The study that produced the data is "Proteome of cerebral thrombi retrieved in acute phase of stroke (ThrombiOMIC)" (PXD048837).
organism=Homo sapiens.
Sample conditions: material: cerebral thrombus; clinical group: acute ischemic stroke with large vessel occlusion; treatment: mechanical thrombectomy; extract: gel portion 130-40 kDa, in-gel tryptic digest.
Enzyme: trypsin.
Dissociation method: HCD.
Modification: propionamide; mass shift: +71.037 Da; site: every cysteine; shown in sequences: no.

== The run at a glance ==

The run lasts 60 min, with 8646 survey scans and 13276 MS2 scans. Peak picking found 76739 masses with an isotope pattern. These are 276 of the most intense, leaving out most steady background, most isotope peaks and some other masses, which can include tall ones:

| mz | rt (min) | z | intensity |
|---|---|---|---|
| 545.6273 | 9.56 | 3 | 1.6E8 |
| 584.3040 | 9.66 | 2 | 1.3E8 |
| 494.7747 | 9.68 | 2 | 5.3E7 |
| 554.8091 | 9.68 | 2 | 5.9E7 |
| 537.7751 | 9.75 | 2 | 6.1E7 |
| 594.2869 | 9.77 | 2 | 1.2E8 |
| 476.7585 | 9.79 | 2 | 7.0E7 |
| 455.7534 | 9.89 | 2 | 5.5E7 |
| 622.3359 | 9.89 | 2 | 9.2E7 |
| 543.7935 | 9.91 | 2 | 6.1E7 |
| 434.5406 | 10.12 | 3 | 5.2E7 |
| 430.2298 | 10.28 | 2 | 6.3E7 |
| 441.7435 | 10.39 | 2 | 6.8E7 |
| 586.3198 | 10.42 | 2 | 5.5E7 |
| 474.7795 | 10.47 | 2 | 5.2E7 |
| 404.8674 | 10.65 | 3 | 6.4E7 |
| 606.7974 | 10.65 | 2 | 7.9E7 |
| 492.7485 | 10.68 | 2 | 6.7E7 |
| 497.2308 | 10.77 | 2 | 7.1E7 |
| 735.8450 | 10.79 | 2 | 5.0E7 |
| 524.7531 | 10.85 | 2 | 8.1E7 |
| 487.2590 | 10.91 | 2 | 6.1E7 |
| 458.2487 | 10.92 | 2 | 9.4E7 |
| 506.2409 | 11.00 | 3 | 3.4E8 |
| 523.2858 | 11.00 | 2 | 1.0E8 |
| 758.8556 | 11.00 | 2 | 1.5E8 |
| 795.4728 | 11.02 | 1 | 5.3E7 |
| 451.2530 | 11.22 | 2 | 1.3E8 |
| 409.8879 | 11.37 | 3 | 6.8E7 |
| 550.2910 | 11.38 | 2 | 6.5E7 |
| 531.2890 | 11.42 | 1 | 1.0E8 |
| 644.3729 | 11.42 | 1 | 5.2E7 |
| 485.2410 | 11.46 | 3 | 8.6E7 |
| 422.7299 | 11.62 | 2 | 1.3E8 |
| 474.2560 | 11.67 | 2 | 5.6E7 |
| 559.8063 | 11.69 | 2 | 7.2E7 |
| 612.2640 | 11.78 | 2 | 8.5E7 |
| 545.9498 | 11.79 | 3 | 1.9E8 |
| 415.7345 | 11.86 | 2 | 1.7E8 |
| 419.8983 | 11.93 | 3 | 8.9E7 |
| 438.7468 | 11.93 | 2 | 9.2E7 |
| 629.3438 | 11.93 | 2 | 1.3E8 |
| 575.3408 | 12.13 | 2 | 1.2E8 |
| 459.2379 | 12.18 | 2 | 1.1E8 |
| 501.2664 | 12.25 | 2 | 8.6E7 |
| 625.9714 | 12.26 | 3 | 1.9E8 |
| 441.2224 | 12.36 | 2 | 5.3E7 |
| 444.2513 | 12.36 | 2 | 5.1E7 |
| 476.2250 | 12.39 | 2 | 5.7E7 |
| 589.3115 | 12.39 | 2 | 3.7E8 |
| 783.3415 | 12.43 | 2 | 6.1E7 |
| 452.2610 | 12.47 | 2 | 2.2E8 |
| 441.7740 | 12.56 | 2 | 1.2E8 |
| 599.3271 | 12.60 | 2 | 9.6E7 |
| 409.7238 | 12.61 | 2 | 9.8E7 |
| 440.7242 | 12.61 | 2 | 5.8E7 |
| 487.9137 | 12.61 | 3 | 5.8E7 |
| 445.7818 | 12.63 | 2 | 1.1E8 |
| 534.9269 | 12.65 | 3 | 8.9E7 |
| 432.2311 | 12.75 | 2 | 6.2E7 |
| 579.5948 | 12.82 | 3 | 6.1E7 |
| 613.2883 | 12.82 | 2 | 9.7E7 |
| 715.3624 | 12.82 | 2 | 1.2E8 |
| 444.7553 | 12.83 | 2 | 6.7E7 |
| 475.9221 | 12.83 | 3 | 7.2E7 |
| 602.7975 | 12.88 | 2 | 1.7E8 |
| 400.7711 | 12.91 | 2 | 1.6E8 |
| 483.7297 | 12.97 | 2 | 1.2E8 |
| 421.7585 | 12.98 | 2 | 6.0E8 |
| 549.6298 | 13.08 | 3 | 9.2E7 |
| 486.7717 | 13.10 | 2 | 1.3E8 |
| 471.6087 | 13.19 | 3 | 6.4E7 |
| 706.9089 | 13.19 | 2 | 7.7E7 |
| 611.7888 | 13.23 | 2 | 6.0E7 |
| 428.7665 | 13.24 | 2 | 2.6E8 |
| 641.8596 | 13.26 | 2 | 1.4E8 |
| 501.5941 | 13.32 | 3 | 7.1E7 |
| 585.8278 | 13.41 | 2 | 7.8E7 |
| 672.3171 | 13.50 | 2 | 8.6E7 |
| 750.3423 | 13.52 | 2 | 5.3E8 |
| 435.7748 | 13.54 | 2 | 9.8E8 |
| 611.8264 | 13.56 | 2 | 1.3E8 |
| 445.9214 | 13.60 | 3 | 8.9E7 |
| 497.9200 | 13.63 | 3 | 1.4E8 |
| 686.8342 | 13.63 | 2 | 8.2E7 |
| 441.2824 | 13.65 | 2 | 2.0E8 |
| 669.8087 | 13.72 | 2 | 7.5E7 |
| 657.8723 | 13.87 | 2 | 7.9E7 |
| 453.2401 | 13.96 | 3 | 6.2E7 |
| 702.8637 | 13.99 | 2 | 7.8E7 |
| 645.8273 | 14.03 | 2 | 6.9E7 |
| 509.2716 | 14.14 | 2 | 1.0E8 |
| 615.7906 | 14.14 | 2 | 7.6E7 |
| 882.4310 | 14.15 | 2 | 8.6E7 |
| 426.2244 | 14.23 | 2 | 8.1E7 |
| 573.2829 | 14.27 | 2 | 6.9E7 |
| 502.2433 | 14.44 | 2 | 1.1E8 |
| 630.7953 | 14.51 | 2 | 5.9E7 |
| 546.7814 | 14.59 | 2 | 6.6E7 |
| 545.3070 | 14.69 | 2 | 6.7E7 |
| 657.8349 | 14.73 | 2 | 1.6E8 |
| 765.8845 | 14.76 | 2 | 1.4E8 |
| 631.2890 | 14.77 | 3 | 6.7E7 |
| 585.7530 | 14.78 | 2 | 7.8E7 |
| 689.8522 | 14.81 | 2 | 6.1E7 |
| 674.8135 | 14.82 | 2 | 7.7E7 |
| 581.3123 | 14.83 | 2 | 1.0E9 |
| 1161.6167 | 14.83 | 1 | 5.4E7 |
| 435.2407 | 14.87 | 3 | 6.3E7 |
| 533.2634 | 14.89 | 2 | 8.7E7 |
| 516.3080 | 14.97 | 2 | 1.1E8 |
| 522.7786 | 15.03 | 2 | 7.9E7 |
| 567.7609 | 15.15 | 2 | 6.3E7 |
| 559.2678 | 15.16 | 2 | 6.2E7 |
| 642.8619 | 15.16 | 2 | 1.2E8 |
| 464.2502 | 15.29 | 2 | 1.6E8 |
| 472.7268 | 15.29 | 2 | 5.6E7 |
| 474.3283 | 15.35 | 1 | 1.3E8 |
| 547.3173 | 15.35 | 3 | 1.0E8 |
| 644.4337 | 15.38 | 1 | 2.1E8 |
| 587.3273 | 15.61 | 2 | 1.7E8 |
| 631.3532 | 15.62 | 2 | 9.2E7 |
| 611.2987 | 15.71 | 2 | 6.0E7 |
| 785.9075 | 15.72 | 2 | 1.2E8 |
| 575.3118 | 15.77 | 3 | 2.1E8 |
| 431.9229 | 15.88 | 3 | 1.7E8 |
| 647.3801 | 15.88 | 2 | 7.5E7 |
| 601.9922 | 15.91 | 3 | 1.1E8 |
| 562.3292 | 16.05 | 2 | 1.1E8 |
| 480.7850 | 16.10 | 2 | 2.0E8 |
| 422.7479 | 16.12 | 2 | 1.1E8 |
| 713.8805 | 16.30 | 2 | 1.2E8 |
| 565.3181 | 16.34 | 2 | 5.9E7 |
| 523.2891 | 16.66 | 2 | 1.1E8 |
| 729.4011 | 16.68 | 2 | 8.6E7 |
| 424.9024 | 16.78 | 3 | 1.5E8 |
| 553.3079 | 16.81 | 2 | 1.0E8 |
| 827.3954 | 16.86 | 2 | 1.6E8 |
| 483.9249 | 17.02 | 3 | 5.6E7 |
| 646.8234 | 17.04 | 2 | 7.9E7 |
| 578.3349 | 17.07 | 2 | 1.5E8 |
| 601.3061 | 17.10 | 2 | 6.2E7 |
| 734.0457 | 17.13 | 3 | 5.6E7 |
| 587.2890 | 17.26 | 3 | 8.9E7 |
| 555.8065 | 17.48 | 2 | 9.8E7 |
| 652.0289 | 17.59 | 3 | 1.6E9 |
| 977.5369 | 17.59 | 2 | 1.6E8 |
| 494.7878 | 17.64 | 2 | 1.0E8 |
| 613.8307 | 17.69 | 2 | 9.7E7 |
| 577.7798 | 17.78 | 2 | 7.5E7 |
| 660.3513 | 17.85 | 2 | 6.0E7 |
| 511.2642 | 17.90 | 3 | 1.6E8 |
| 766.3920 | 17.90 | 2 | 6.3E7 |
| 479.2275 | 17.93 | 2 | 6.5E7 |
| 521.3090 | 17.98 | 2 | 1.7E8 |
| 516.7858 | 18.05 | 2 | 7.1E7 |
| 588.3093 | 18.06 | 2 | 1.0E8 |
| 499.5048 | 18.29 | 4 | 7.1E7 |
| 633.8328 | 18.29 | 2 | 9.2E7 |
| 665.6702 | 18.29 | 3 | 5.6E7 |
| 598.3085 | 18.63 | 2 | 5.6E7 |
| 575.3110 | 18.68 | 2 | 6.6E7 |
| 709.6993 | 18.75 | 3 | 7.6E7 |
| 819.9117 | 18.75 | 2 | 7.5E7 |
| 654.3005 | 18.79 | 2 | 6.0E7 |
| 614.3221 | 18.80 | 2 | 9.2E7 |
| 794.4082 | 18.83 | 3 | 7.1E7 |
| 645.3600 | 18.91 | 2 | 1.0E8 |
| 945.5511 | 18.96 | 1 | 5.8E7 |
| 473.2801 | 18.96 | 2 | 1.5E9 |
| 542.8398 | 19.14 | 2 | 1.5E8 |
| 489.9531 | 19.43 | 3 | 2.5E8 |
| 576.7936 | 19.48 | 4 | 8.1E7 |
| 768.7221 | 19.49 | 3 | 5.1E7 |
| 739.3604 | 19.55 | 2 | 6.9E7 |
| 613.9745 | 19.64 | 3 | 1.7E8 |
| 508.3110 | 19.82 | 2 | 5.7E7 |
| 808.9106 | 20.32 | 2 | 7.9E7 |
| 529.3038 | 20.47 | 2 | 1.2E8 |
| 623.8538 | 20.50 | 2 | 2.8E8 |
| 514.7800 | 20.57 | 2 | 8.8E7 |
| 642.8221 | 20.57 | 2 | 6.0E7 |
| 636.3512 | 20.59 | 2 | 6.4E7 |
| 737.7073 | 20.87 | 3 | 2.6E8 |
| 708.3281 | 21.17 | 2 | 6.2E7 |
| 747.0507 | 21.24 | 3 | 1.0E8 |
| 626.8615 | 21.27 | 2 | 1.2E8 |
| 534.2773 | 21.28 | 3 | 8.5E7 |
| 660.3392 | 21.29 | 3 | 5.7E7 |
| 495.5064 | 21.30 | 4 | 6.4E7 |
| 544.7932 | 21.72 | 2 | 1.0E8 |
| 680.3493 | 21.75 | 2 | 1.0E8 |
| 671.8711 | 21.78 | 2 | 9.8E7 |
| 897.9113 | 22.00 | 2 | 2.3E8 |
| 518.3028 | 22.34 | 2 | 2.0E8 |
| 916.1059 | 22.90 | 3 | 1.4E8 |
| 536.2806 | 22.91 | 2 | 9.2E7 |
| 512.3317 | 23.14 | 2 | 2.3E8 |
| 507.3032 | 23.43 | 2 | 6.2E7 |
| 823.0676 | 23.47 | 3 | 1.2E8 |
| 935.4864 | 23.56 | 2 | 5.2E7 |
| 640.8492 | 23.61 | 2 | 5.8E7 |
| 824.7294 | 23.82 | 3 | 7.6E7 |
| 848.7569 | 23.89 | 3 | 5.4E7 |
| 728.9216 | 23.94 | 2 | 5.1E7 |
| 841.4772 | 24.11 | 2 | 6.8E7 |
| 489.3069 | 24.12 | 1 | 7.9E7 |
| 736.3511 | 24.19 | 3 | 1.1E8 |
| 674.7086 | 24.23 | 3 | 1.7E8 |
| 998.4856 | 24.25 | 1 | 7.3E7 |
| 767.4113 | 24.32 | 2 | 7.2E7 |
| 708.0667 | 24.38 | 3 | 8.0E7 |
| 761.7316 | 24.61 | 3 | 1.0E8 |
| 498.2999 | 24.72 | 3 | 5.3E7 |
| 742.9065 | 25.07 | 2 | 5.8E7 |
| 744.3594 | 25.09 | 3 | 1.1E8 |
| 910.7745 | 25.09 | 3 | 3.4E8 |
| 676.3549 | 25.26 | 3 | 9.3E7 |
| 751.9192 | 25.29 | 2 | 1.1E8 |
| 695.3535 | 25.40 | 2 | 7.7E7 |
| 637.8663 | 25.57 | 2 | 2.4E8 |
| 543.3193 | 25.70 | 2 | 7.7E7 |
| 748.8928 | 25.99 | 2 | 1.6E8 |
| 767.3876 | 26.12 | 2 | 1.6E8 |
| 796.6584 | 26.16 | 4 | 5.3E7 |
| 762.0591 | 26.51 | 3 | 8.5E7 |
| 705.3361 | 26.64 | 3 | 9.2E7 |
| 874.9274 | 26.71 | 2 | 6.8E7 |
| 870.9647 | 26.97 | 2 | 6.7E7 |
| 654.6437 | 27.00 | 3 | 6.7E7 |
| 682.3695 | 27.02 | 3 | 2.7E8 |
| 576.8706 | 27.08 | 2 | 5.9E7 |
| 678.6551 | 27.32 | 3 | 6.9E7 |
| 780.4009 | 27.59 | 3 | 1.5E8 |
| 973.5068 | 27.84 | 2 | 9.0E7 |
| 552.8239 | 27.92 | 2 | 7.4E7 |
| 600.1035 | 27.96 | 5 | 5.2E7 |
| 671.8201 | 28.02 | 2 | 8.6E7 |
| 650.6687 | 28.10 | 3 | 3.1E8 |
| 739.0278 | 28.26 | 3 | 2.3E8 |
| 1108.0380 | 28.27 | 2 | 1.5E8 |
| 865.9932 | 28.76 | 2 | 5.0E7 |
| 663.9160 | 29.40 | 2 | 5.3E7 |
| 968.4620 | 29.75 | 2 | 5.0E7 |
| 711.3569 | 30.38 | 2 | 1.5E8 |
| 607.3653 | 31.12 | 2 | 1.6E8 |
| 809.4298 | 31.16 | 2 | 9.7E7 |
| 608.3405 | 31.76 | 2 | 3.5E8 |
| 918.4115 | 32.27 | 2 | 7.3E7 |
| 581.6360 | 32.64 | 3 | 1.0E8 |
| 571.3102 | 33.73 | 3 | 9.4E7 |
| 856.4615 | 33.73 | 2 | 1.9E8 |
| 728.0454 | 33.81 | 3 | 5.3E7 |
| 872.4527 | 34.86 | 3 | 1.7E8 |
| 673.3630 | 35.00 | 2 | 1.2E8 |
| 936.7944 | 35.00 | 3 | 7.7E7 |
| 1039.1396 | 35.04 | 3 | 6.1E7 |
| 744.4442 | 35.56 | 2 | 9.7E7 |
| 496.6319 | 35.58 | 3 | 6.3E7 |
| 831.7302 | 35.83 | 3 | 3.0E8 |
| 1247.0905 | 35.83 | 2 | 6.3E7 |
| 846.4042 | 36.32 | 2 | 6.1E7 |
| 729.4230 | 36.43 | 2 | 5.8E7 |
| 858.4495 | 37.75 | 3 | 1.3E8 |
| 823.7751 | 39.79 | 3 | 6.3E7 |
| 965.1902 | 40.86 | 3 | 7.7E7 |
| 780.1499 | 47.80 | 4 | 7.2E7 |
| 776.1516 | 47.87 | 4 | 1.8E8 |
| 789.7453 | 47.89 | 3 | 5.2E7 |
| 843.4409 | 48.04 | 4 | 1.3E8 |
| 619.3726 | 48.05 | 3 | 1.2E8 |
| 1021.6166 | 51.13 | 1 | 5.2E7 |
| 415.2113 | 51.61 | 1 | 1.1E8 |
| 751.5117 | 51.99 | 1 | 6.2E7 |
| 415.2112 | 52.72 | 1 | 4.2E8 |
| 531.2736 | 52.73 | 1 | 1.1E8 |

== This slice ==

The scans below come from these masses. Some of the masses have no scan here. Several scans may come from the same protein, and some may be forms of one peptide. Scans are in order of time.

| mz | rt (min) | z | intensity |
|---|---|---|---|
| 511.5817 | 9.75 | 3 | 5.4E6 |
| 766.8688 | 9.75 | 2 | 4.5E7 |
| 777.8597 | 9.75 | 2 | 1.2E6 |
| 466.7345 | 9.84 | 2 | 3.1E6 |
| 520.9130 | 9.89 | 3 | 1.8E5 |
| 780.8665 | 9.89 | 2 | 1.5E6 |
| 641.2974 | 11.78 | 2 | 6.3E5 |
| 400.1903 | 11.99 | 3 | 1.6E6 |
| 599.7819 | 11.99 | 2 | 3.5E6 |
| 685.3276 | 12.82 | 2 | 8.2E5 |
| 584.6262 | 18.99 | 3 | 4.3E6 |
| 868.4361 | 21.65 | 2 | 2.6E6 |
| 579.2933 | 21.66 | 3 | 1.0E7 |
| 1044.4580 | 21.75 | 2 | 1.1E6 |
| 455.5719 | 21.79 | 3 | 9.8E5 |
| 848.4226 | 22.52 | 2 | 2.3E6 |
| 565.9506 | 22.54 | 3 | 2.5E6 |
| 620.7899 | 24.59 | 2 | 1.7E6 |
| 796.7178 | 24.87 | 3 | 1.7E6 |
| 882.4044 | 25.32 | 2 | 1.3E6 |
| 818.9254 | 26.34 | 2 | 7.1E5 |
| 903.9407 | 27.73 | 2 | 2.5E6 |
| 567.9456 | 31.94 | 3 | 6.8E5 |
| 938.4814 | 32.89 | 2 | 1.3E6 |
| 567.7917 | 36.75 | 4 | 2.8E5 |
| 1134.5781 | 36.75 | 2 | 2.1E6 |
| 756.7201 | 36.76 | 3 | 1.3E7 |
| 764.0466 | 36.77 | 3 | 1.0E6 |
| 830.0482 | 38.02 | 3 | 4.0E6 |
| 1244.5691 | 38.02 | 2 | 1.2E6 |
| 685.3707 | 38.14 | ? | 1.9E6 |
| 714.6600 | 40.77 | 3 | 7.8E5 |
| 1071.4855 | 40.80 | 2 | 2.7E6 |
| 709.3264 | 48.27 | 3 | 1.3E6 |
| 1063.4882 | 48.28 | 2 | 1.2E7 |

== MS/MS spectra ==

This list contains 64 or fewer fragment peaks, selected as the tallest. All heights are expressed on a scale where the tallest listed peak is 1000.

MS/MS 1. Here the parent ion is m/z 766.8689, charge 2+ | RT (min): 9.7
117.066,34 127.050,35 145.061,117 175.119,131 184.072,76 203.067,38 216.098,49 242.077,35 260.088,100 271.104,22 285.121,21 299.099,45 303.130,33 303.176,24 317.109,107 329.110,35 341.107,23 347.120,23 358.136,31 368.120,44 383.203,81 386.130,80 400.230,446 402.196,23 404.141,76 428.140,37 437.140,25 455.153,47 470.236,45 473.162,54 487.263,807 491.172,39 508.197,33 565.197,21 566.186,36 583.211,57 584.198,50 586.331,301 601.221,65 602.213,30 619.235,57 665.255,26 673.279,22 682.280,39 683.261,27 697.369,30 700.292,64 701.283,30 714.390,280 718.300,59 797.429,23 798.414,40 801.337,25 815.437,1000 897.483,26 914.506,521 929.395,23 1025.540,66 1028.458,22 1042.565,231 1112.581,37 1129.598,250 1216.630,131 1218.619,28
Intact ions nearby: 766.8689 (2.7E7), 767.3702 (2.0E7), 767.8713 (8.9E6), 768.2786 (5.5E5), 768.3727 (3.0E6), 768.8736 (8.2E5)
Best hit: GSGDSSQVTQVSPQR, 99%
From: Integrin beta-3 (ITGB3, P05106)
Fragment assignments: y7 815.437, y4 487.263, y8 914.506, y3 400.230, y5 586.331, y6 714.390, y10 1129.598, y9 1042.565, y1 175.119, y11 1216.630, b2 145.061, b4 317.109, int SGD 260.088, y3-NH3 383.203, b5-H2O 386.130, b5 404.141, b3-H2O 184.072, y9-NH3 1025.540, b7-H2O 601.221, b8-H2O 700.292, b8 718.300, b7 619.235, b6-H2O 473.162, int SQ 216.098, y4-NH3 470.236, b4-H2O 299.099, y7-NH3 798.414, b6 491.172, int DS 203.067, int SGD-H2O 242.077, b2-H2O 127.050, a2 117.066, int SSQ 303.130, y6-NH3 697.369, y8-NH3 897.483, b9-H2O 801.337, y2 303.176, int SGDS 347.120, b10-H2O 929.395, int SSQV 402.196, y7-H2O 797.429, b11-H2O 1028.458, int SSQ-H2O 285.121

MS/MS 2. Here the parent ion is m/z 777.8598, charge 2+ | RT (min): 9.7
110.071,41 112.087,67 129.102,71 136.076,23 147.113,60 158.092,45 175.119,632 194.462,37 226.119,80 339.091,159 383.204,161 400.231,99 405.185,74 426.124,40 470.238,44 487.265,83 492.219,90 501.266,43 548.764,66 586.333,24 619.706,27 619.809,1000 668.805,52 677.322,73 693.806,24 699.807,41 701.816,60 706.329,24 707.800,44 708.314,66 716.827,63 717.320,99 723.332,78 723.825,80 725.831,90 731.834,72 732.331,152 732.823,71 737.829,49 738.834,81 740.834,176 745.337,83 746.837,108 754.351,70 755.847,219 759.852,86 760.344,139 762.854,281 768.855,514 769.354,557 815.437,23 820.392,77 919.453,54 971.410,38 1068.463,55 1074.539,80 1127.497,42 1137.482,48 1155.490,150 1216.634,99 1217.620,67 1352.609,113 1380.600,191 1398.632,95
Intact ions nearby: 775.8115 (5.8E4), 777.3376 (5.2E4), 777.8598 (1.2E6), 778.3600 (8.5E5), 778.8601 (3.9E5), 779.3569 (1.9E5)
Compared with scan 1, this peptide measures about 21.98 Da heavier. The peaks in common include scan 1's y1, y3, y4, y5, y7 and y11. Moved by the same mass: scan 1's b4 to 339.091, b5 to 426.124.
Best hit: GSGDSSQVTQVSPQR plus a sodium ion in place of a proton (+21.982 Da), site not determined, 90%
From: Integrin beta-3 (ITGB3, P05106)
Fragment assignments: y1 175.119, precursor-NH3(2+) 769.354, precursor-H2O(2+) 768.855, b14 1380.600, y14-NH3(2+) 740.834, y3-NH3 383.204, b4 339.091, b12 1155.490, a14 1352.609, y3 400.231, y11 1216.634, y4 487.265, int PQ 226.119, y12(2+) 677.322, immonium R-NH3 112.087, b11 1068.463, y12-NH3(2+) 668.805, b12-H2O 1137.482, y1-NH3 158.092, y4-NH3 470.238, a12 1127.497, b5 426.124, y5 586.333, y7 815.437

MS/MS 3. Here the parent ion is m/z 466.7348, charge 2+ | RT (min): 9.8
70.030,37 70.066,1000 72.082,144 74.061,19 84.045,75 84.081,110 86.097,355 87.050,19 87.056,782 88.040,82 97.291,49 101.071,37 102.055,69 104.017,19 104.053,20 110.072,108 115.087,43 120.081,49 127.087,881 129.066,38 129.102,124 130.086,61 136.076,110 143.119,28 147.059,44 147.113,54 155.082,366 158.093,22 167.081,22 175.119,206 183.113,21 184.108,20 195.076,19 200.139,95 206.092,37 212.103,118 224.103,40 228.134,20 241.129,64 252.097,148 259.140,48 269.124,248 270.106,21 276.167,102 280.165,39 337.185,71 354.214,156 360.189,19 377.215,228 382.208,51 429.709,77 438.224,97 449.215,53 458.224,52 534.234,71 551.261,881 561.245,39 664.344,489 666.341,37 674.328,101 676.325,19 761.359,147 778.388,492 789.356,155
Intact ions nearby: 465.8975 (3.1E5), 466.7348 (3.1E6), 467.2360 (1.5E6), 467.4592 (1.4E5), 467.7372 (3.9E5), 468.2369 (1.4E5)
Best hit: GPNICTTR, 99%
From: Integrin beta-3 (ITGB3, P05106)
Fragment assignments: immonium P 70.066, a2 127.087, y4 551.261, immonium N 87.056, y6 778.388, y5 664.344, b2 155.082, immonium L/I 86.097, b3 269.124, y3 377.215, y1 175.119, a4 354.214, b3-NH3 252.097, y6-NH3 761.359, int PN 212.103, y2 276.167, y7(2+) 438.224, int NI-CO 200.139, y7-NH3(2+) 429.709, y4-NH3 534.234, a3 241.129, precursor-NH3(2+) 458.224, b4 382.208, y2-NH3 259.140, y1-NH3 158.093, int PN-CO 184.108, int NI 228.134, immonium T 74.061, y3-NH3 360.189

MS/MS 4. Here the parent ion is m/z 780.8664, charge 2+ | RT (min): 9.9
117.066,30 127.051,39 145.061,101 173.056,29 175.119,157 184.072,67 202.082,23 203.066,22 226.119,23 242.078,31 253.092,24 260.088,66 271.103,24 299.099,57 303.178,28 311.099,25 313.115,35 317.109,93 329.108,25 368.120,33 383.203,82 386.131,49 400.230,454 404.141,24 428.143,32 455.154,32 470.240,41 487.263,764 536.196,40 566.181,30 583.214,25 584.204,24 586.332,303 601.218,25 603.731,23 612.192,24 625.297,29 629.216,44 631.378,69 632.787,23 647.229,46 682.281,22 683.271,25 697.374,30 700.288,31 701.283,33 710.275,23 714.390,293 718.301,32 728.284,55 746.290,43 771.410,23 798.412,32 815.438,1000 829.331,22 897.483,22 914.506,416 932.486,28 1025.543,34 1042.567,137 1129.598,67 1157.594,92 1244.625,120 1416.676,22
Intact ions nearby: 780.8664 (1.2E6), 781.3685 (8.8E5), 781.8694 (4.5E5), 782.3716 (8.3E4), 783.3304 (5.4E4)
Relative to scan 1, the neutral mass is about 27.99 Da heavier. The peaks in common include scan 1's y2, y3, y4, y5, y6, y7, y8 and y9. Shifted by that mass: that scan's b7 to 647.229, b8 to 746.290, y10 to 1157.594, y11 to 1244.625.
Best hit: GSGDSS[Formyl]QVTQVSPQR, 90%
From: Integrin beta-3 (ITGB3, P05106)
Fragment assignments: y7 815.438, y4 487.263, y3 400.230, y8 914.506, y5 586.332, y6 714.390, y1 175.119, y9 1042.567, y11 1244.625, b2 145.061, b4 317.109, y10 1157.594, y3-NH3 383.203, b3-H2O 184.072, int SGD 260.088, b4-H2O 299.099, b8-H2O 728.284, b5-H2O 386.131, b7 647.229, b7-H2O 629.216, b8 746.290, y4-NH3 470.240, b2-H2O 127.051, y9-NH3 1025.543, y7-NH3 798.412, a8 718.301, int SGD-H2O 242.078, a2 117.066, int GD 173.056, y2 303.178, b5 404.141, int PQ 226.119, b3 202.082, y13 1416.676, y8-NH3 897.483, int DS 203.066, b9-H2O 829.331

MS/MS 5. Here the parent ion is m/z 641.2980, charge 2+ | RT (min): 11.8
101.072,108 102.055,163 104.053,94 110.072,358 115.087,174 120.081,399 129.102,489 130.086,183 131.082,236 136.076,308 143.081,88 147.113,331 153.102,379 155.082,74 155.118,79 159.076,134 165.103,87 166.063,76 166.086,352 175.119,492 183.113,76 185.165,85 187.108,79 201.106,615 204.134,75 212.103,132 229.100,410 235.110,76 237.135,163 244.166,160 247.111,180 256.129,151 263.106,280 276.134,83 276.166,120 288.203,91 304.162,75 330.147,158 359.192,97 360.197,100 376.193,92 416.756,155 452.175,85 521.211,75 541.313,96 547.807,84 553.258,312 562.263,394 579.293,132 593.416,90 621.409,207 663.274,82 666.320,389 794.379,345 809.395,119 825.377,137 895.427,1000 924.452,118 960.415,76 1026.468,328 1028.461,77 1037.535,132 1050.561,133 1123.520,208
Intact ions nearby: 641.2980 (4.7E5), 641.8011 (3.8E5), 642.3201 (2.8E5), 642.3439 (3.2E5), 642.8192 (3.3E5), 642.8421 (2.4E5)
Best hit: SAPMTQSFQER, 99%
From: Endonuclease domain-containing 1 protein (ENDOD1, O94919)
Fragment assignments: y7 895.427, y1 175.119, immonium F 120.081, y9(2+) 562.263, y5 666.320, y6 794.379, y8 1026.468, y9-H2O(2+) 553.258, a2 131.082, y9 1123.520, immonium E 102.055, int PMT 330.147, b3 256.129, b2 159.076, y4 579.293, immonium Q 101.072, immonium M 104.053, b9-H2O 960.415, y2 304.162

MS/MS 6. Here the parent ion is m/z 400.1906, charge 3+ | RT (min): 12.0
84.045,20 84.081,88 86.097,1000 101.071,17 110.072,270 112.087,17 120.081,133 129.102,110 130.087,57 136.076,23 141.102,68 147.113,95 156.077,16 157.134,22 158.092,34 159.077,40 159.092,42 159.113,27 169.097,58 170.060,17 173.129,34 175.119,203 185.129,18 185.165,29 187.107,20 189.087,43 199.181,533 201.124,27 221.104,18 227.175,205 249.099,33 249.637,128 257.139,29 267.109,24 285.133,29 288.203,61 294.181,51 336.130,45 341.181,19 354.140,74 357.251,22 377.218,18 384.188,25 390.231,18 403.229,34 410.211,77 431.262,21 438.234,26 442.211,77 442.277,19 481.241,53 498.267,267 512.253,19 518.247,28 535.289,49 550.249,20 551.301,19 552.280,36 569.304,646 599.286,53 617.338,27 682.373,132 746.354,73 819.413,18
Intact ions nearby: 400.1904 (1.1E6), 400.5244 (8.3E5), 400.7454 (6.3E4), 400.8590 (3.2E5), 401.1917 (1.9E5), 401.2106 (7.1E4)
Best hit: VSEHFSAM[Oxidation]FK, 99%
From: Tubulin beta-1 chain (TUBB1, Q9H4B7)
Fragment assignments: immonium H 110.072, immonium F 120.081, y1-H2O 129.102, y1 147.113, immonium K-NH3 84.081, y7(2+) 442.211, y7-CH4SO(2+) 410.211, y6 746.354, b2-H2O 169.097, y1-NH3 130.087, y5 599.286, y2 294.181, y5-CH4SO 535.289, y9-CH4SO(2+) 518.247, a2 159.113, y9(2+) 550.249, immonium E-H2O 84.045, b2 187.107, y4 512.253, y3-CH4SO 377.218, y7-CH4SO 819.413

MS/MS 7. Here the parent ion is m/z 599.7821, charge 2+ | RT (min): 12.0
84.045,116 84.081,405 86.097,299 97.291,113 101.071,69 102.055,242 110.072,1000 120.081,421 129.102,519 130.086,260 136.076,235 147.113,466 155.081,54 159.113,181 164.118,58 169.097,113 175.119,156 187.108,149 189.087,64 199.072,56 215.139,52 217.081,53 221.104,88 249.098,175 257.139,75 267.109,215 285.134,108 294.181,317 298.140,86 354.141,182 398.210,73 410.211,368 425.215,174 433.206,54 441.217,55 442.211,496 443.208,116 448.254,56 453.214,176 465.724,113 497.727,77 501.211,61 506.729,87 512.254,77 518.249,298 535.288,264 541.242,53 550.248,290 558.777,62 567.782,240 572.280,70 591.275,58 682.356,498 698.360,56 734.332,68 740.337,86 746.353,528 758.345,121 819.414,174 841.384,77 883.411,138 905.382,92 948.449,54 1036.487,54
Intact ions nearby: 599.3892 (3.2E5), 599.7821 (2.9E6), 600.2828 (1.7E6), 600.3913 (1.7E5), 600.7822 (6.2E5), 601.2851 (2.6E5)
Same neutral mass as scan 6, at another charge and at about the same time. The peaks in common include that scan's b2, y1, y2, y4, y6, y7(2+) and y9(2+).
Best hit: VSEHFSAM[Oxidation]FK, 99%
From: Tubulin beta-1 chain (TUBB1, Q9H4B7)
Fragment assignments: immonium H 110.072, y6 746.353, y1-H2O 129.102, y6-CH4SO 682.356, y7(2+) 442.211, y1 147.113, immonium F 120.081, immonium K-NH3 84.081, y7-CH4SO(2+) 410.211, y2 294.181, y9-CH4SO(2+) 518.249, y9(2+) 550.248, y5-CH4SO 535.288, y1-NH3 130.086, immonium E 102.055, precursor-CH4SO(2+) 567.782, int EH 267.109, int SEH 354.141, a2 159.113, b4 453.214, int EH-H2O 249.098, a4 425.215, y7-CH4SO 819.414, b2 187.108, y7 883.411, b7 758.345, immonium E-H2O 84.045, b2-H2O 169.097, int HF 285.134, b8 905.382, y8(2+) 506.729, b7-H2O 740.337, b3-H2O 298.140, y8-H2O(2+) 497.727, y4 512.254, b8-CH4SO 841.384, int HF-CO 257.139, int SE-CO 189.087, int SEHF 501.211, y4-CH4SO 448.254, int SE-H2O 199.072, y3 441.217, y7-H2O(2+) 433.206, y9-H2O(2+) 541.242, int SE 217.081

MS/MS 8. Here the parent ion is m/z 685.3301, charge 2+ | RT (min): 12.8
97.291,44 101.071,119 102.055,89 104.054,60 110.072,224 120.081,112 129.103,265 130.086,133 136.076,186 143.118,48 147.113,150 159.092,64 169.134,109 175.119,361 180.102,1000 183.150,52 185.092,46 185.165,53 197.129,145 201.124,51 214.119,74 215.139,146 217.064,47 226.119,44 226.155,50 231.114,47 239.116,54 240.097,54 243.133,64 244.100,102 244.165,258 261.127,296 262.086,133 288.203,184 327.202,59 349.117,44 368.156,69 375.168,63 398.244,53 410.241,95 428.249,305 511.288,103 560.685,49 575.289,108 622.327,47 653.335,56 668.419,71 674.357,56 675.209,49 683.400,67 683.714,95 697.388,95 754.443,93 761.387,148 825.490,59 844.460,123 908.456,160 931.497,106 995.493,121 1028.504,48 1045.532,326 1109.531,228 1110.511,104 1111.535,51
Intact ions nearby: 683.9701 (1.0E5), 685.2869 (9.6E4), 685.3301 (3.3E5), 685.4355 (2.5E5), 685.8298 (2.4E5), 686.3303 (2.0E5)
Best hit: IM[Oxidation]NSFSVM[Oxidation]PSPK, 99%
From: Tubulin beta-1 chain (TUBB1, Q9H4B7)
Fragment assignments: y10-CH4SO 1045.532, y4 428.249, b2 261.127, y1-H2O 129.103, y2 244.165, y10 1109.531, y8 908.456, y1 147.113, y7 761.387, b2-CH4SO 197.129, y1-NH3 130.086, y8-CH4SO 844.460, y9 995.493, immonium F 120.081, y5 575.289, y5-CH4SO 511.288, y7-CH4SO 697.388, y4-H2O 410.241, b3 375.168, immonium M 104.054, y6 674.357, precursor-CH4SO(2+) 653.335, y2-H2O 226.155, int M[Oxidation]NS 349.117

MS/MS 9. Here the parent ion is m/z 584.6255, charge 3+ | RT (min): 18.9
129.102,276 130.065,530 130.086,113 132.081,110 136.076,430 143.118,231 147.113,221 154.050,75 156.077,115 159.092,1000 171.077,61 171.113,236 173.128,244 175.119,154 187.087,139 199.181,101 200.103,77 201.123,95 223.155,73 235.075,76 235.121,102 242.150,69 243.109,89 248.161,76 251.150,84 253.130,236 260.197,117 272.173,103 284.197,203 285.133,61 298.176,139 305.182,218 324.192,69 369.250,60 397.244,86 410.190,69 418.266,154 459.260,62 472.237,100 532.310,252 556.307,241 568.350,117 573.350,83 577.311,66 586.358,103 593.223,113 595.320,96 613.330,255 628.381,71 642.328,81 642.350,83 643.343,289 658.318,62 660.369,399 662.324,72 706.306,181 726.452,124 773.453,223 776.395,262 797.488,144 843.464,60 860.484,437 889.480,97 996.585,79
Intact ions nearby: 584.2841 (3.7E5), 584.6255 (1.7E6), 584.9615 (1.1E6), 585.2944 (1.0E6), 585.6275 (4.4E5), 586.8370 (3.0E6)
Best hit: SM[Oxidation]KDDLWSIQNLGTK, 99%
From: Integrin beta-3 (ITGB3, P05106)
Fragment assignments: immonium W 159.092, y8 860.484, y6 660.369, y6-NH3 643.343, y1-H2O 129.102, y5 532.310, y7 773.453, y1 147.113, y3 305.182, b6 706.306, y4 418.266, b5 593.223, y1-NH3 130.086, y4-NH3(2+) 201.123, y2 248.161, b2 235.075, b2-CH4SO 171.077, y8-NH3 843.464

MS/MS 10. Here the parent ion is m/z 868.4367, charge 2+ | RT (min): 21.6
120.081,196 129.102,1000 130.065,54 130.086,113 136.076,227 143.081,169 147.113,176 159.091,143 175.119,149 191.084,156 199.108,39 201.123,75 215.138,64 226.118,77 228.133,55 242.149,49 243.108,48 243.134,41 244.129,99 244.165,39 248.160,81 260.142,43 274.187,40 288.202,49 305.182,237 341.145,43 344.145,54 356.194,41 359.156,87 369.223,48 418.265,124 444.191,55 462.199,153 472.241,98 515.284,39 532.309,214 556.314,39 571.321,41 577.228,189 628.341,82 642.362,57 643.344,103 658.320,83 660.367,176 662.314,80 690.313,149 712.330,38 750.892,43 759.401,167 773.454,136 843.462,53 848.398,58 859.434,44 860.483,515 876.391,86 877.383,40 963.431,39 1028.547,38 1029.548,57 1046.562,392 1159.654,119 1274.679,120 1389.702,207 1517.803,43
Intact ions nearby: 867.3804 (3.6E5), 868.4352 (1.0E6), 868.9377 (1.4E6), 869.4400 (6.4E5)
Compared with scan 9, the neutral mass is about 16.00 Da lighter. The peaks in common include that scan's y1, y2, y3, y4, y5, y6, y7 and y8. Shifted by that mass: that scan's b5 to 577.228, b6 to 690.313.
Best hit: SMKDDLWSIQNLGTK, 99%
From: Integrin beta-3 (ITGB3, P05106)
Fragment assignments: y1-H2O 129.102, y8 860.483, y9 1046.562, y3 305.182, y5 532.309, y12 1389.702, b5 577.228, y1 147.113, y6 660.367, y13(2+) 759.401, a2 191.084, b4 462.199, b6 690.313, immonium W 159.091, y7 773.454, y4 418.265, y11 1274.679, y10 1159.654, y1-NH3 130.086, y6-NH3 643.344, int KD 244.129, int KDDL 472.241, int KDD 359.156, b7 876.391, y2 248.160, a6 662.314, int SI 201.123, a7 848.398, y6-H2O 642.362, b4-H2O 444.191, int NL 228.133, int DDL 344.145, y8-NH3 843.462, int IQ 242.149, int QN 243.108, precursor-H2O(2+) 859.434, y13 1517.803, int MK 260.142, y13-NH3(2+) 750.892, int IQN 356.194, y10-H2O(2+) 571.321, y5-NH3 515.284, b8 963.431, y9-H2O 1028.547

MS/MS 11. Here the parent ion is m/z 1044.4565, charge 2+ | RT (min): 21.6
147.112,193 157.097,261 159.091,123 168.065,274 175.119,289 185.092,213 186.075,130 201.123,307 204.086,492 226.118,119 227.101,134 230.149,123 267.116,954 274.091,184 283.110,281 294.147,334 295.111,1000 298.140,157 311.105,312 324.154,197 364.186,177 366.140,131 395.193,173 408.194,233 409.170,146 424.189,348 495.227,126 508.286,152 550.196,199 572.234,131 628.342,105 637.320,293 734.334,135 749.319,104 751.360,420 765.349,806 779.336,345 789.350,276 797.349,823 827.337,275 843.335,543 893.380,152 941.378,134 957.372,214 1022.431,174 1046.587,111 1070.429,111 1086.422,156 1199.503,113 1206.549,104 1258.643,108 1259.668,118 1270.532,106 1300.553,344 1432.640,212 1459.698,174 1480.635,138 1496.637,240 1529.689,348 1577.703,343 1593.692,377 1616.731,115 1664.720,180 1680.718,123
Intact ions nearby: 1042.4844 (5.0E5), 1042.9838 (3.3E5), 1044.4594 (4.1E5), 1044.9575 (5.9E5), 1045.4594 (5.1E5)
Best hit: MYISPPEALENPCYDM[Oxidation]K, 99%
From: Integrin beta-3 (ITGB3, P05106)
Fragment assignments: b2 295.111, a2 267.116, y13(2+) 797.349, y13-CH4SO(2+) 765.349, y6 843.335, y13 1593.692, y13-CH4SO 1529.689, y6-CH4SO 779.336, y2 294.147, int PPEALE 637.320, y12 1496.637, b3 408.194, y7 957.372, y12-CH4SO 1432.640, int PCYD 550.196, int PPE 324.154, y1 147.112, int YIS 364.186, int PPEA 395.193, int PEA 298.140, y8 1086.422, y7-CH4SO 893.380, y3 409.170, y4 572.234, b4 495.227, y14 1680.718, y2-CH4SO 230.149, y14-CH4SO 1616.731, y9 1199.503, y10 1270.532, y10-CH4SO 1206.549

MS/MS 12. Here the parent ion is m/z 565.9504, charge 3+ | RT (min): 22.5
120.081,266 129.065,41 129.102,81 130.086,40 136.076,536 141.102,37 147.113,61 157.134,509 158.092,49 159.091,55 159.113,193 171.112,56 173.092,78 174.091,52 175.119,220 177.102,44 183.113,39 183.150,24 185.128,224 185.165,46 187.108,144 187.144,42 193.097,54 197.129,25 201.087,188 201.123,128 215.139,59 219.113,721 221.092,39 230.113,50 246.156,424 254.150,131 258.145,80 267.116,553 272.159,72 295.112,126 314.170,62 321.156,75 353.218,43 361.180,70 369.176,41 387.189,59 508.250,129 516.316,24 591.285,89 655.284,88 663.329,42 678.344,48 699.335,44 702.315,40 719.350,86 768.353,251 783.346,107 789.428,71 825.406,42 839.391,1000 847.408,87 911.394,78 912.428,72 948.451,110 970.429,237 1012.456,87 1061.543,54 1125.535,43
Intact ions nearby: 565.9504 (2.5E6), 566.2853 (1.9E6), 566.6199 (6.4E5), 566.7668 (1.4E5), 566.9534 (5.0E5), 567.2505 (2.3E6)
Best hit: ALSVAELTQQM[Oxidation]FDAR, 99%
From: Tubulin beta-1 chain (TUBB1, Q9H4B7)
Fragment assignments: a2 157.134, y2 246.156, immonium F 120.081, b2 185.128, y1 175.119, b3-H2O 254.150, y4 508.250, y8-CH4SO 948.451, y6 783.346, y5-CH4SO 591.285, y5 655.284, y7-CH4SO 847.408, y8 1012.456, y6-CH4SO 719.350, int SVA 258.145, y7 911.394, b3 272.159, y3 361.180, int AEL 314.170, int SVAE 387.189, y9-CH4SO 1061.543, y1-NH3 158.092, y9 1125.535, b4-H2O 353.218

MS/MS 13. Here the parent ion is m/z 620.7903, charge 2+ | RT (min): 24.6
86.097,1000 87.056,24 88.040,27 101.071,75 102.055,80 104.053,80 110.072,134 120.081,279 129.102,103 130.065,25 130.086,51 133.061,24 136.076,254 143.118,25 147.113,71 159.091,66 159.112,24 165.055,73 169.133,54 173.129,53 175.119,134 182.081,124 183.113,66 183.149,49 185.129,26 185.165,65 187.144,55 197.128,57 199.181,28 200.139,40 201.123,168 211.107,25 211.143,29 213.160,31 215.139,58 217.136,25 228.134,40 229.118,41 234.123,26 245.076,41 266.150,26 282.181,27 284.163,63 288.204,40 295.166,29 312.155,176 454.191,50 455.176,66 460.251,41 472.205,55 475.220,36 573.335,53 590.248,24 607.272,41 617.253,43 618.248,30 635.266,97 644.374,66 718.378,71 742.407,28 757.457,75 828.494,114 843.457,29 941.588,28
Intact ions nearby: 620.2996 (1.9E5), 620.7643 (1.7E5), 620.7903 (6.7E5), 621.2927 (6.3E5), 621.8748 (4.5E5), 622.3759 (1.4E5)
Best hit: QVEDYPVDIY, 75% / QVEDYPVDLY, 5%
From: Integrin beta-3 (ITGB3, P05106) (or a close relative)
Fragment assignments for the leading candidate: immonium L/I 86.097, immonium Y 136.076, int PVD 312.155, y1 182.081, b5 635.266, immonium E 102.055, a1 101.071, b4-NH3 455.176, b4 472.205, b4-H2O 454.191, b5-H2O 617.253, a5 607.272, a2 200.139, b2 228.134, int DYPV 475.220, b5-NH3 618.248, y2 295.166, immonium D 88.040, b2-NH3 211.107

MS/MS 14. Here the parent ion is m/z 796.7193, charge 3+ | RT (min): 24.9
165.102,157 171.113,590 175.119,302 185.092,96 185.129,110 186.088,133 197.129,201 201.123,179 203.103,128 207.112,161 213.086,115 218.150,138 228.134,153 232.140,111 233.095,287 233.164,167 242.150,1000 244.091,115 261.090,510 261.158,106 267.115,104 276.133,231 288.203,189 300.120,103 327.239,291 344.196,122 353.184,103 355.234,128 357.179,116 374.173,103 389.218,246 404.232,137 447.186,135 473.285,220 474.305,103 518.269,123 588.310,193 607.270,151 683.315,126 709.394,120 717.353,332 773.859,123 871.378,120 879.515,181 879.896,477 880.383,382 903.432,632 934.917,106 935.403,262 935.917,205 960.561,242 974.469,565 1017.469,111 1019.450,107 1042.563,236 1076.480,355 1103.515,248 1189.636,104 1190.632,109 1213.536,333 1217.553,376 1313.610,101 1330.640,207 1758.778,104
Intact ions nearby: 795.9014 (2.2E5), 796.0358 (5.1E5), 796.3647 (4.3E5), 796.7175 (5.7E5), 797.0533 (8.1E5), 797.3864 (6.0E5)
Best hit: no reliable match
A peptide near this m/z would explain some peaks: MELNEAWEDLQGR [z=2] - y1 175.119, y2 232.140, b2 261.090, b3 374.173, y4 473.285, y5 588.310, y6 717.353, y7 903.432, y8 974.469, y9 1103.515, y10 1217.553, y11 1330.640

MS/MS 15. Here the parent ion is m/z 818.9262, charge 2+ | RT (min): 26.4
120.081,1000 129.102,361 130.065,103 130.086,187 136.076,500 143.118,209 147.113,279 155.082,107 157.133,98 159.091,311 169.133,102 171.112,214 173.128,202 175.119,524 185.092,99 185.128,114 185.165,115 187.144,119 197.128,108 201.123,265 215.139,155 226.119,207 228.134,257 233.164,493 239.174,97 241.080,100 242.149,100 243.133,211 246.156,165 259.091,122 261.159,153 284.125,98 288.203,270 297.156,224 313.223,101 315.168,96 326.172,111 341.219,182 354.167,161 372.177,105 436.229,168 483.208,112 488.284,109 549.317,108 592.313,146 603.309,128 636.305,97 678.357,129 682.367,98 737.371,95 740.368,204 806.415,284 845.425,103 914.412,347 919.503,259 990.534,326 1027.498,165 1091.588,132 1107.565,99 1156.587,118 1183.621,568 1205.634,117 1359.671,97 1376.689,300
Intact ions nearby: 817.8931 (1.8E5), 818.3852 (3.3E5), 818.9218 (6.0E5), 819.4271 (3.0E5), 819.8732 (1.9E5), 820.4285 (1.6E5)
Best hit: FIGNNTAIQEIFNR, 99%
From: Tubulin beta-1 chain (TUBB1, Q9H4B7)
Fragment assignments: immonium F 120.081, b11-H2O 1183.621, y1 175.119, a2 233.164, y8 990.534, y12 1376.689, y6 806.415, y7 919.503, y3 436.229, b2 261.159, y9 1091.588, y5 678.357, y10(2+) 603.309, y10 1205.634, y4 549.317, y12-NH3 1359.671

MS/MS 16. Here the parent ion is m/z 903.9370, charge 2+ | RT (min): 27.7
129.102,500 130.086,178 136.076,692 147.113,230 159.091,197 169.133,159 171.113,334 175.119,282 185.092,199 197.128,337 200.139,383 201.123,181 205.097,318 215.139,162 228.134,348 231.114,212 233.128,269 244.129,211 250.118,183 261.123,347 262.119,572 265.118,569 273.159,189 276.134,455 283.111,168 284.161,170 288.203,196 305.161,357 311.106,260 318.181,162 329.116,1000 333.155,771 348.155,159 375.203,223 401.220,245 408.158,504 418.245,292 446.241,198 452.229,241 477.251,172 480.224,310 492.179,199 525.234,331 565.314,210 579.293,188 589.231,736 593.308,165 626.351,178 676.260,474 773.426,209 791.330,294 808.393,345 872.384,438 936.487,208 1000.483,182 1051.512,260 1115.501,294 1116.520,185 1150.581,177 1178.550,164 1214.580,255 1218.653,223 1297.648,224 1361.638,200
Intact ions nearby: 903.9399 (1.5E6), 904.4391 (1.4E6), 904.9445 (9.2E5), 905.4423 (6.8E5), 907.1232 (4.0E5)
Best hit: IGFGAFVDKPVSPYM[Oxidation]Y, 90%
From: Integrin beta-3 (ITGB3, P05106)
Fragment assignments: y2 329.116, int GFGA 333.155, y4 589.231, immonium Y 136.076, int GFG 262.119, y2-CH4SO 265.118, int PYM[Oxidation] 408.158, y5 676.260, int FGA 276.134, y7 872.384, b2 171.113, y4-CH4SO 525.234, y9 1115.501, a5 418.245, y9-CH4SO 1051.512, y2-H2O 311.106, y10 1214.580, y11-CH4SO 1297.648, b4 375.203, b12 1218.653, a6 565.314, y8-CH4SO 936.487, y11 1361.638, y3 492.179, b5 446.241, y8 1000.483, y10-CH4SO 1150.581, int PVS 284.161, b6 593.308, b3 318.181, int SPY 348.155

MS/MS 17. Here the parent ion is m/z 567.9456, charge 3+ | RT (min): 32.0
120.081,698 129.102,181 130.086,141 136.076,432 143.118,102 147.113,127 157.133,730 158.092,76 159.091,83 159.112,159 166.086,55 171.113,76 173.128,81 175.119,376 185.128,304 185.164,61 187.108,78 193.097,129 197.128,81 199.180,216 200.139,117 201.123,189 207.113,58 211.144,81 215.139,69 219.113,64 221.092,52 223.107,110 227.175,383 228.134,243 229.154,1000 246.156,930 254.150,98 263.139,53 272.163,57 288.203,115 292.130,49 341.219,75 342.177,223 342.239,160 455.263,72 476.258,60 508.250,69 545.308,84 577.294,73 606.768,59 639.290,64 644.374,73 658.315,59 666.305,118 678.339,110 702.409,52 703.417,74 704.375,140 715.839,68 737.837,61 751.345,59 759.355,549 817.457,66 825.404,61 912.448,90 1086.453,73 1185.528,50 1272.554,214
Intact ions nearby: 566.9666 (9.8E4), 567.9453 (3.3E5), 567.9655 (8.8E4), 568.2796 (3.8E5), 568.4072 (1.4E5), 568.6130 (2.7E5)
Compared with scan 12, the neutral mass is about 5.99 Da heavier. Shared peaks include that scan's b2, b3, y1, y2 and y4.
Best hit: ALSVAELTQQMFDAR plus a sodium ion in place of a proton (+21.982 Da), site not determined, 90%
From: Tubulin beta-1 chain (TUBB1, Q9H4B7)
Fragment assignments: y2 246.156, a2 157.133, immonium F 120.081, y13(2+) 759.355, y1 175.119, b2 185.128, y11(2+) 666.305, b3-H2O 254.150, y1-NH3 158.092, y4 508.250, y12(2+) 715.839, y5 639.290, b3 272.163

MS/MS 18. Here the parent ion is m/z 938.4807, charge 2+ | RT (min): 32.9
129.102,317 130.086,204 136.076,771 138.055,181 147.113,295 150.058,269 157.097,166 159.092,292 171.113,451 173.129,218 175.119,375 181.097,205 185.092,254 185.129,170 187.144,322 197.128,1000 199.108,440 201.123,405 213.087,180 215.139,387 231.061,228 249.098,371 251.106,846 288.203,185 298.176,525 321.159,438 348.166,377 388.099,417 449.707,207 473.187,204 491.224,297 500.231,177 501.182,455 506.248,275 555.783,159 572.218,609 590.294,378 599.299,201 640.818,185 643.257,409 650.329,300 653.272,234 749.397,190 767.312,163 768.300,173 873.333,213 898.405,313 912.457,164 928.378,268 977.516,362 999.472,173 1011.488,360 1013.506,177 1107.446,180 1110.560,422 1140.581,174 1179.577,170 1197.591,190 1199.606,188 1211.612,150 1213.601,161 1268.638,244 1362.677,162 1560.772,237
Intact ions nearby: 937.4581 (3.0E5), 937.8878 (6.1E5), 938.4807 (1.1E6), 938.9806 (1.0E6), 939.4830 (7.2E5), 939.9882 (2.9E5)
Best hit: LTTPTYGDLNHLVSLTM, 90%
From: Tubulin beta-1 chain (TUBB1, Q9H4B7)
Fragment assignments: b2-H2O 197.128, y2 251.106, immonium Y 136.076, b3-H2O 298.176, b2 215.139, a2 187.144, y1 150.058, y14 1560.772, y11 1199.606, y12 1362.677

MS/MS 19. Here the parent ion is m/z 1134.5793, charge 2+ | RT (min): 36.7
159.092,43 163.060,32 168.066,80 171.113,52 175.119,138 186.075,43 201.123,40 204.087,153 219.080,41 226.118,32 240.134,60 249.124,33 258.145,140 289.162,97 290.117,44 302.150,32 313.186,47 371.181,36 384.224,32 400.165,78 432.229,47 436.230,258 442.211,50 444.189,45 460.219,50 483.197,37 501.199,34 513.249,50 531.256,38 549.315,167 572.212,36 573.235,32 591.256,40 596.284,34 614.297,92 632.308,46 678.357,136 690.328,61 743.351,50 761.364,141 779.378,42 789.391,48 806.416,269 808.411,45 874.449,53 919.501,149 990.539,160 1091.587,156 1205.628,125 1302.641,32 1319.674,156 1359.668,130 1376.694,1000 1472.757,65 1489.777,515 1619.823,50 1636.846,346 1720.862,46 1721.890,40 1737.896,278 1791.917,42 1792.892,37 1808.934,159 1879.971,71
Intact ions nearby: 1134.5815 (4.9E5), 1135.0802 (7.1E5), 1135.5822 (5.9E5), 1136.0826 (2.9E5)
Against scan 15, this peptide measures about 631.31 Da heavier. Shared peaks include scan 15's y4, y5, y6, y7, y8, y9, y10 and y12.
Best hit: GLSMAATFIGNNTAIQEIFNR, 99%
From: Tubulin beta-1 chain (TUBB1, Q9H4B7)
Fragment assignments: y12 1376.694, y13 1489.777, y14 1636.846, y15 1737.896, y6 806.416, y3 436.230, y4 549.315, y8 990.539, y16 1808.934, y9 1091.587, y11 1319.674, y7 919.501, b8-H2O 761.364, b3 258.145, y1 175.119, y5 678.357, y12-NH3 1359.668, y10 1205.628, y2 289.162, b7-H2O 614.297, y17 1879.971, y13-NH3 1472.757, b3-H2O 240.134, b9-H2O 874.449, b2 171.113, b5-H2O 442.211, b5 460.219, b6-H2O 513.249, y14-NH3 1619.823, y6-NH3 789.391, a5 432.229, int AIQ 313.186, b7 632.308, y15-NH3 1720.862, int SMA 290.117, b8 779.378, y16-NH3 1791.917, int SM 219.080, int LS 201.123, b6 531.256, int TF 249.124, y11-NH3 1302.641

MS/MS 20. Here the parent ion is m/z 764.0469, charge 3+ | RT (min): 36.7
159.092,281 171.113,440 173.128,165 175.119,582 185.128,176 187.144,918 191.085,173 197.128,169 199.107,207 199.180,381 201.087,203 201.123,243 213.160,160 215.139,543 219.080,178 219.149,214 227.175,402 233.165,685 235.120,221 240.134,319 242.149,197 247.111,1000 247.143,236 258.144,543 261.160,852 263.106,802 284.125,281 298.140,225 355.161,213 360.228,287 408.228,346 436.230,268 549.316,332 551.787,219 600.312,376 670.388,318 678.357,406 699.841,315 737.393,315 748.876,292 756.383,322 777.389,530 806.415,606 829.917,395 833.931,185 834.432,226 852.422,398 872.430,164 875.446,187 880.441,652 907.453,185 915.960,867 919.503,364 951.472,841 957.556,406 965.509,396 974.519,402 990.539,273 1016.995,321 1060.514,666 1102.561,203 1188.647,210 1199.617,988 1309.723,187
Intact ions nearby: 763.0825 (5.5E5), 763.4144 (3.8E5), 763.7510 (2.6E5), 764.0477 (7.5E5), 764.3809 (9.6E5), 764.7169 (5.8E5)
Best hit: unassigned

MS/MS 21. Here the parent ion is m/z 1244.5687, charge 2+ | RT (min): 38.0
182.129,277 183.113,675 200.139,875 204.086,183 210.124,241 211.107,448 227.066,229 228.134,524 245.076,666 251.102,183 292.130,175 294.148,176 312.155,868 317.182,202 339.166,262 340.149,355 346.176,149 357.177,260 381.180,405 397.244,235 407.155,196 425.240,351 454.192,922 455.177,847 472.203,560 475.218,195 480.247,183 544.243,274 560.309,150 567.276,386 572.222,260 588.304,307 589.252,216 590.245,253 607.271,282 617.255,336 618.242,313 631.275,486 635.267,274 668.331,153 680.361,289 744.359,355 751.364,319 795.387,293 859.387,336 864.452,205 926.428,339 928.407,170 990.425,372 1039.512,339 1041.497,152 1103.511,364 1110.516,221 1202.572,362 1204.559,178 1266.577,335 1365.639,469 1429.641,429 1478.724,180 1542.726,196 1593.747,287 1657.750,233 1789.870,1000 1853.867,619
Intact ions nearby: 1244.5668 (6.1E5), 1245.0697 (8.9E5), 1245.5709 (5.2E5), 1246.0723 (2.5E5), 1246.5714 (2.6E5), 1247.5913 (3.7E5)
Best hit: QVEDYPVDIYYLMDLSYSM[Oxidation]K, 99%
From: Integrin beta-3 (ITGB3, P05106)
Fragment assignments: y15-CH4SO 1789.870, b4-H2O 454.192, a2 200.139, int PVD 312.155, b4-NH3 455.177, int ED 245.076, y15 1853.867, b4 472.203, b2 228.134, y5 631.275, y11-CH4SO 1365.639, b2-NH3 211.107, y11 1429.641, y3 381.180, y5-CH4SO 567.276, y8 990.425, y9 1103.511, y10-CH4SO 1202.572, y6 744.359, b3-NH3 340.149, int PVDI 425.240, y8-CH4SO 926.428, y9-CH4SO 1039.512, y7 859.387, b5-H2O 617.255, y10 1266.577, int PVDIYY 751.364, b5-NH3 618.242, int PVDIY 588.304, y7-CH4SO 795.387, y6-CH4SO 680.361, y13-CH4SO 1593.747, a5 607.271, y4 544.243, b5 635.267, b3-H2O 339.166, b3 357.177, b2-H2O 210.124, y13 1657.750, int ED-H2O 227.066, y3-CH4SO 317.182, y12 1542.726, int DYPV 475.218, int SY 251.102, y4-CH4SO 480.247, y12-CH4SO 1478.724, b10-H2O 1204.559, y2 294.148, b8-H2O 928.407, b9-H2O 1041.497

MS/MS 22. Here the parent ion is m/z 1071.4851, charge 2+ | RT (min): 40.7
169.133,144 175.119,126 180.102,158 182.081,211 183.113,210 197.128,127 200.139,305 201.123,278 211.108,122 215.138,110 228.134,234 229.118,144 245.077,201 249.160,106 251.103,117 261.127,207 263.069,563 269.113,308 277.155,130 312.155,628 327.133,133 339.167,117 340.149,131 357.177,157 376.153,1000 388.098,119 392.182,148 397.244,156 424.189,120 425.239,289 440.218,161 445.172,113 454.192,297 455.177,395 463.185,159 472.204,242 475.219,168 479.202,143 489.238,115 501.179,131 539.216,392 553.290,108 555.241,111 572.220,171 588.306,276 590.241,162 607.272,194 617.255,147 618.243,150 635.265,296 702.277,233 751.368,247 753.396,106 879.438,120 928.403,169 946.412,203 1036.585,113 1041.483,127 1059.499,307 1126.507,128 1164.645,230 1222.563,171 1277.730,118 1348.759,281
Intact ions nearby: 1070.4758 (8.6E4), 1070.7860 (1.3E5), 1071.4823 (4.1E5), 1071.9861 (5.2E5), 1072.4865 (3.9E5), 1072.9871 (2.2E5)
Relative to scan 21, this peptide measures about 346.17 Da lighter. Shared peaks include that scan's b2, b3, b4 and b5.
Best hit: QVEDYPVDIYYLM[Oxidation]DLSY, 99%
From: Integrin beta-3 (ITGB3, P05106)
Fragment assignments: int DYP 376.153, int PVD 312.155, b4-NH3 455.177, int YLM[Oxidation]D 539.216, y2 269.113, b9 1059.499, a2 200.139, b4-H2O 454.192, b5 635.265, int PVDI 425.239, int PVDIY 588.306, int PVDIYY 751.368, b4 472.204, b2 228.134, y1 182.081, b8 946.412, a5 607.272, b10 1222.563, b8-H2O 928.403, int DYPV 475.219, int IYY 440.218, int M[Oxidation]DLS 463.185, b3 357.177, b5-NH3 618.243, int DIY 392.182, b5-H2O 617.255, b3-NH3 340.149, b9-H2O 1041.483, b2-NH3 211.108, int YLM[Oxidation] 424.189, b3-H2O 339.167, y2-H2O 251.103, int LM[Oxidation]DL 489.238, int DIYY 555.241

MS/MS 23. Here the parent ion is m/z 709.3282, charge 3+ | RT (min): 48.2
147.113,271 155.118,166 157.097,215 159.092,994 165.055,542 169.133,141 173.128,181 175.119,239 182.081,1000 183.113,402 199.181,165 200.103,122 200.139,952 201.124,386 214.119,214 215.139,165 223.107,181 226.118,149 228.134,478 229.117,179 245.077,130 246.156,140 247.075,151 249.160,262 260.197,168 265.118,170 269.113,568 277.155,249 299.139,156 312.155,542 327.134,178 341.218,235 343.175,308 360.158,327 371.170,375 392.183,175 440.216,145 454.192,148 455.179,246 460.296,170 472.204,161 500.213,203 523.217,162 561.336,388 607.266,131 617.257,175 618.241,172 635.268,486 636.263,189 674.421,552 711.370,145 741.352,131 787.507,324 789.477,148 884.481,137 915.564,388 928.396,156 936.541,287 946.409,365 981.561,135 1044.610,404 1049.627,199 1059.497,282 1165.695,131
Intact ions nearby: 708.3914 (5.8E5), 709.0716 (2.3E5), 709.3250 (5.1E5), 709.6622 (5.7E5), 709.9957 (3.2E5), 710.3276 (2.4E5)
Relative to scan 22, this peptide measures about 15.99 Da lighter. The peaks in common include that scan's b2, b4, b5, b8, b9, y1 and y2.
Best hit: QVEDYPVDIYYLMDLSY, 99%
From: Integrin beta-3 (ITGB3, P05106)
Fragment assignments: y1 182.081, a2 200.139, y2 269.113, int PVD 312.155, b5 635.268, b2 228.134, b8 946.409, int LMD 360.158, b9 1059.497, b4-NH3 455.179, b5-H2O 617.257, int DIY 392.183, b5-NH3 618.241, b4 472.204, b8-H2O 928.396, b4-H2O 454.192, int IYY 440.216, y6 741.352

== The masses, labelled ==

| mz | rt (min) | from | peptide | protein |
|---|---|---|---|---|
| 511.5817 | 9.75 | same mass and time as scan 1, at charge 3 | GSGDSSQVTQVSPQR | ITGB3 |
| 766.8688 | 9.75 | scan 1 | GSGDSSQVTQVSPQR | ITGB3 |
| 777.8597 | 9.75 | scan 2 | GSGDSSQVTQVSPQR and a sodium ion in place of a proton (+21.982 Da), position not fixed by the fragments | ITGB3 |
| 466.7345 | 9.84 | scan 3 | GPNICTTR | ITGB3 |
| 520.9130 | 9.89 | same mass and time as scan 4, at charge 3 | GSGDSS[Formyl]QVTQVSPQR | ITGB3 |
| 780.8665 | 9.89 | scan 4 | GSGDSS[Formyl]QVTQVSPQR | ITGB3 |
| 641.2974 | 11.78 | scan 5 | SAPMTQSFQER | ENDOD1 |
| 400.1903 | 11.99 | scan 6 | VSEHFSAM[Oxidation]FK | TUBB1 |
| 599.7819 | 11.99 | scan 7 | VSEHFSAM[Oxidation]FK | TUBB1 |
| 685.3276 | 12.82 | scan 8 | IM[Oxidation]NSFSVM[Oxidation]PSPK | TUBB1 |
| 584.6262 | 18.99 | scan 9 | SM[Oxidation]KDDLWSIQNLGTK | ITGB3 |
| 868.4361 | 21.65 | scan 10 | SMKDDLWSIQNLGTK | ITGB3 |
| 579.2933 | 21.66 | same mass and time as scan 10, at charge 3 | SMKDDLWSIQNLGTK | ITGB3 |
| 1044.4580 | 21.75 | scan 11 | MYISPPEALENPCYDM[Oxidation]K | ITGB3 |
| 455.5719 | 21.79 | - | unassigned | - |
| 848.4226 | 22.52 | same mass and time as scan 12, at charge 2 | ALSVAELTQQM[Oxidation]FDAR | TUBB1 |
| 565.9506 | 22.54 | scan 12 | ALSVAELTQQM[Oxidation]FDAR | TUBB1 |
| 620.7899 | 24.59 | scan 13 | QVEDYPVDIY (I or L uncertain) | ITGB3 (or a close relative) |
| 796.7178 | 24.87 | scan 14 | unassigned | - |
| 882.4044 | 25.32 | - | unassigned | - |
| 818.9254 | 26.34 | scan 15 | FIGNNTAIQEIFNR | TUBB1 |
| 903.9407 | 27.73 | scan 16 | IGFGAFVDKPVSPYM[Oxidation]Y | ITGB3 |
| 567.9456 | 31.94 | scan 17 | ALSVAELTQQMFDAR with a sodium ion in place of a proton (+21.982 Da); the site is not settled | TUBB1 |
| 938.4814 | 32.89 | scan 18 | LTTPTYGDLNHLVSLTM | TUBB1 |
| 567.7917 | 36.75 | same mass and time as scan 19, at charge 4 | GLSMAATFIGNNTAIQEIFNR | TUBB1 |
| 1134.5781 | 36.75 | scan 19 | GLSMAATFIGNNTAIQEIFNR | TUBB1 |
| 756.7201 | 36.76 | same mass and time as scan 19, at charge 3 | GLSMAATFIGNNTAIQEIFNR | TUBB1 |
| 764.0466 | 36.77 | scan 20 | unassigned | - |
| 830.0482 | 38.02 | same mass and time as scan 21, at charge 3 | QVEDYPVDIYYLMDLSYSM[Oxidation]K | ITGB3 |
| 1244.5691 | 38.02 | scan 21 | QVEDYPVDIYYLMDLSYSM[Oxidation]K | ITGB3 |
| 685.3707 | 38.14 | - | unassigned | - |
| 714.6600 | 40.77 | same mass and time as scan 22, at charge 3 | QVEDYPVDIYYLM[Oxidation]DLSY | ITGB3 |
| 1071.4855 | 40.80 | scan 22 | QVEDYPVDIYYLM[Oxidation]DLSY | ITGB3 |
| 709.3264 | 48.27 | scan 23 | QVEDYPVDIYYLMDLSY | ITGB3 |
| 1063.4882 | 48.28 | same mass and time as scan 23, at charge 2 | QVEDYPVDIYYLMDLSY | ITGB3 |

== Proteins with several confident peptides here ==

- Scans 1, 2, 3, 4, 9, 10, 11, 13, 16, 21, 22 and 23: 8 peptides of Integrin beta-3 (ITGB3, P05106). These scans cover residues 27-34, 99-113, 132-163 and 177-207 of its 788 residues. 1 of the peptides could also come from a close relative.
- Scans 6, 7, 8, 12, 15, 17, 18 and 19: 6 peptides of Tubulin beta-1 chain (TUBB1, Q9H4B7). These scans cover residues 163-174, 217-233, 283-297 and 360-390 of its 451 residues.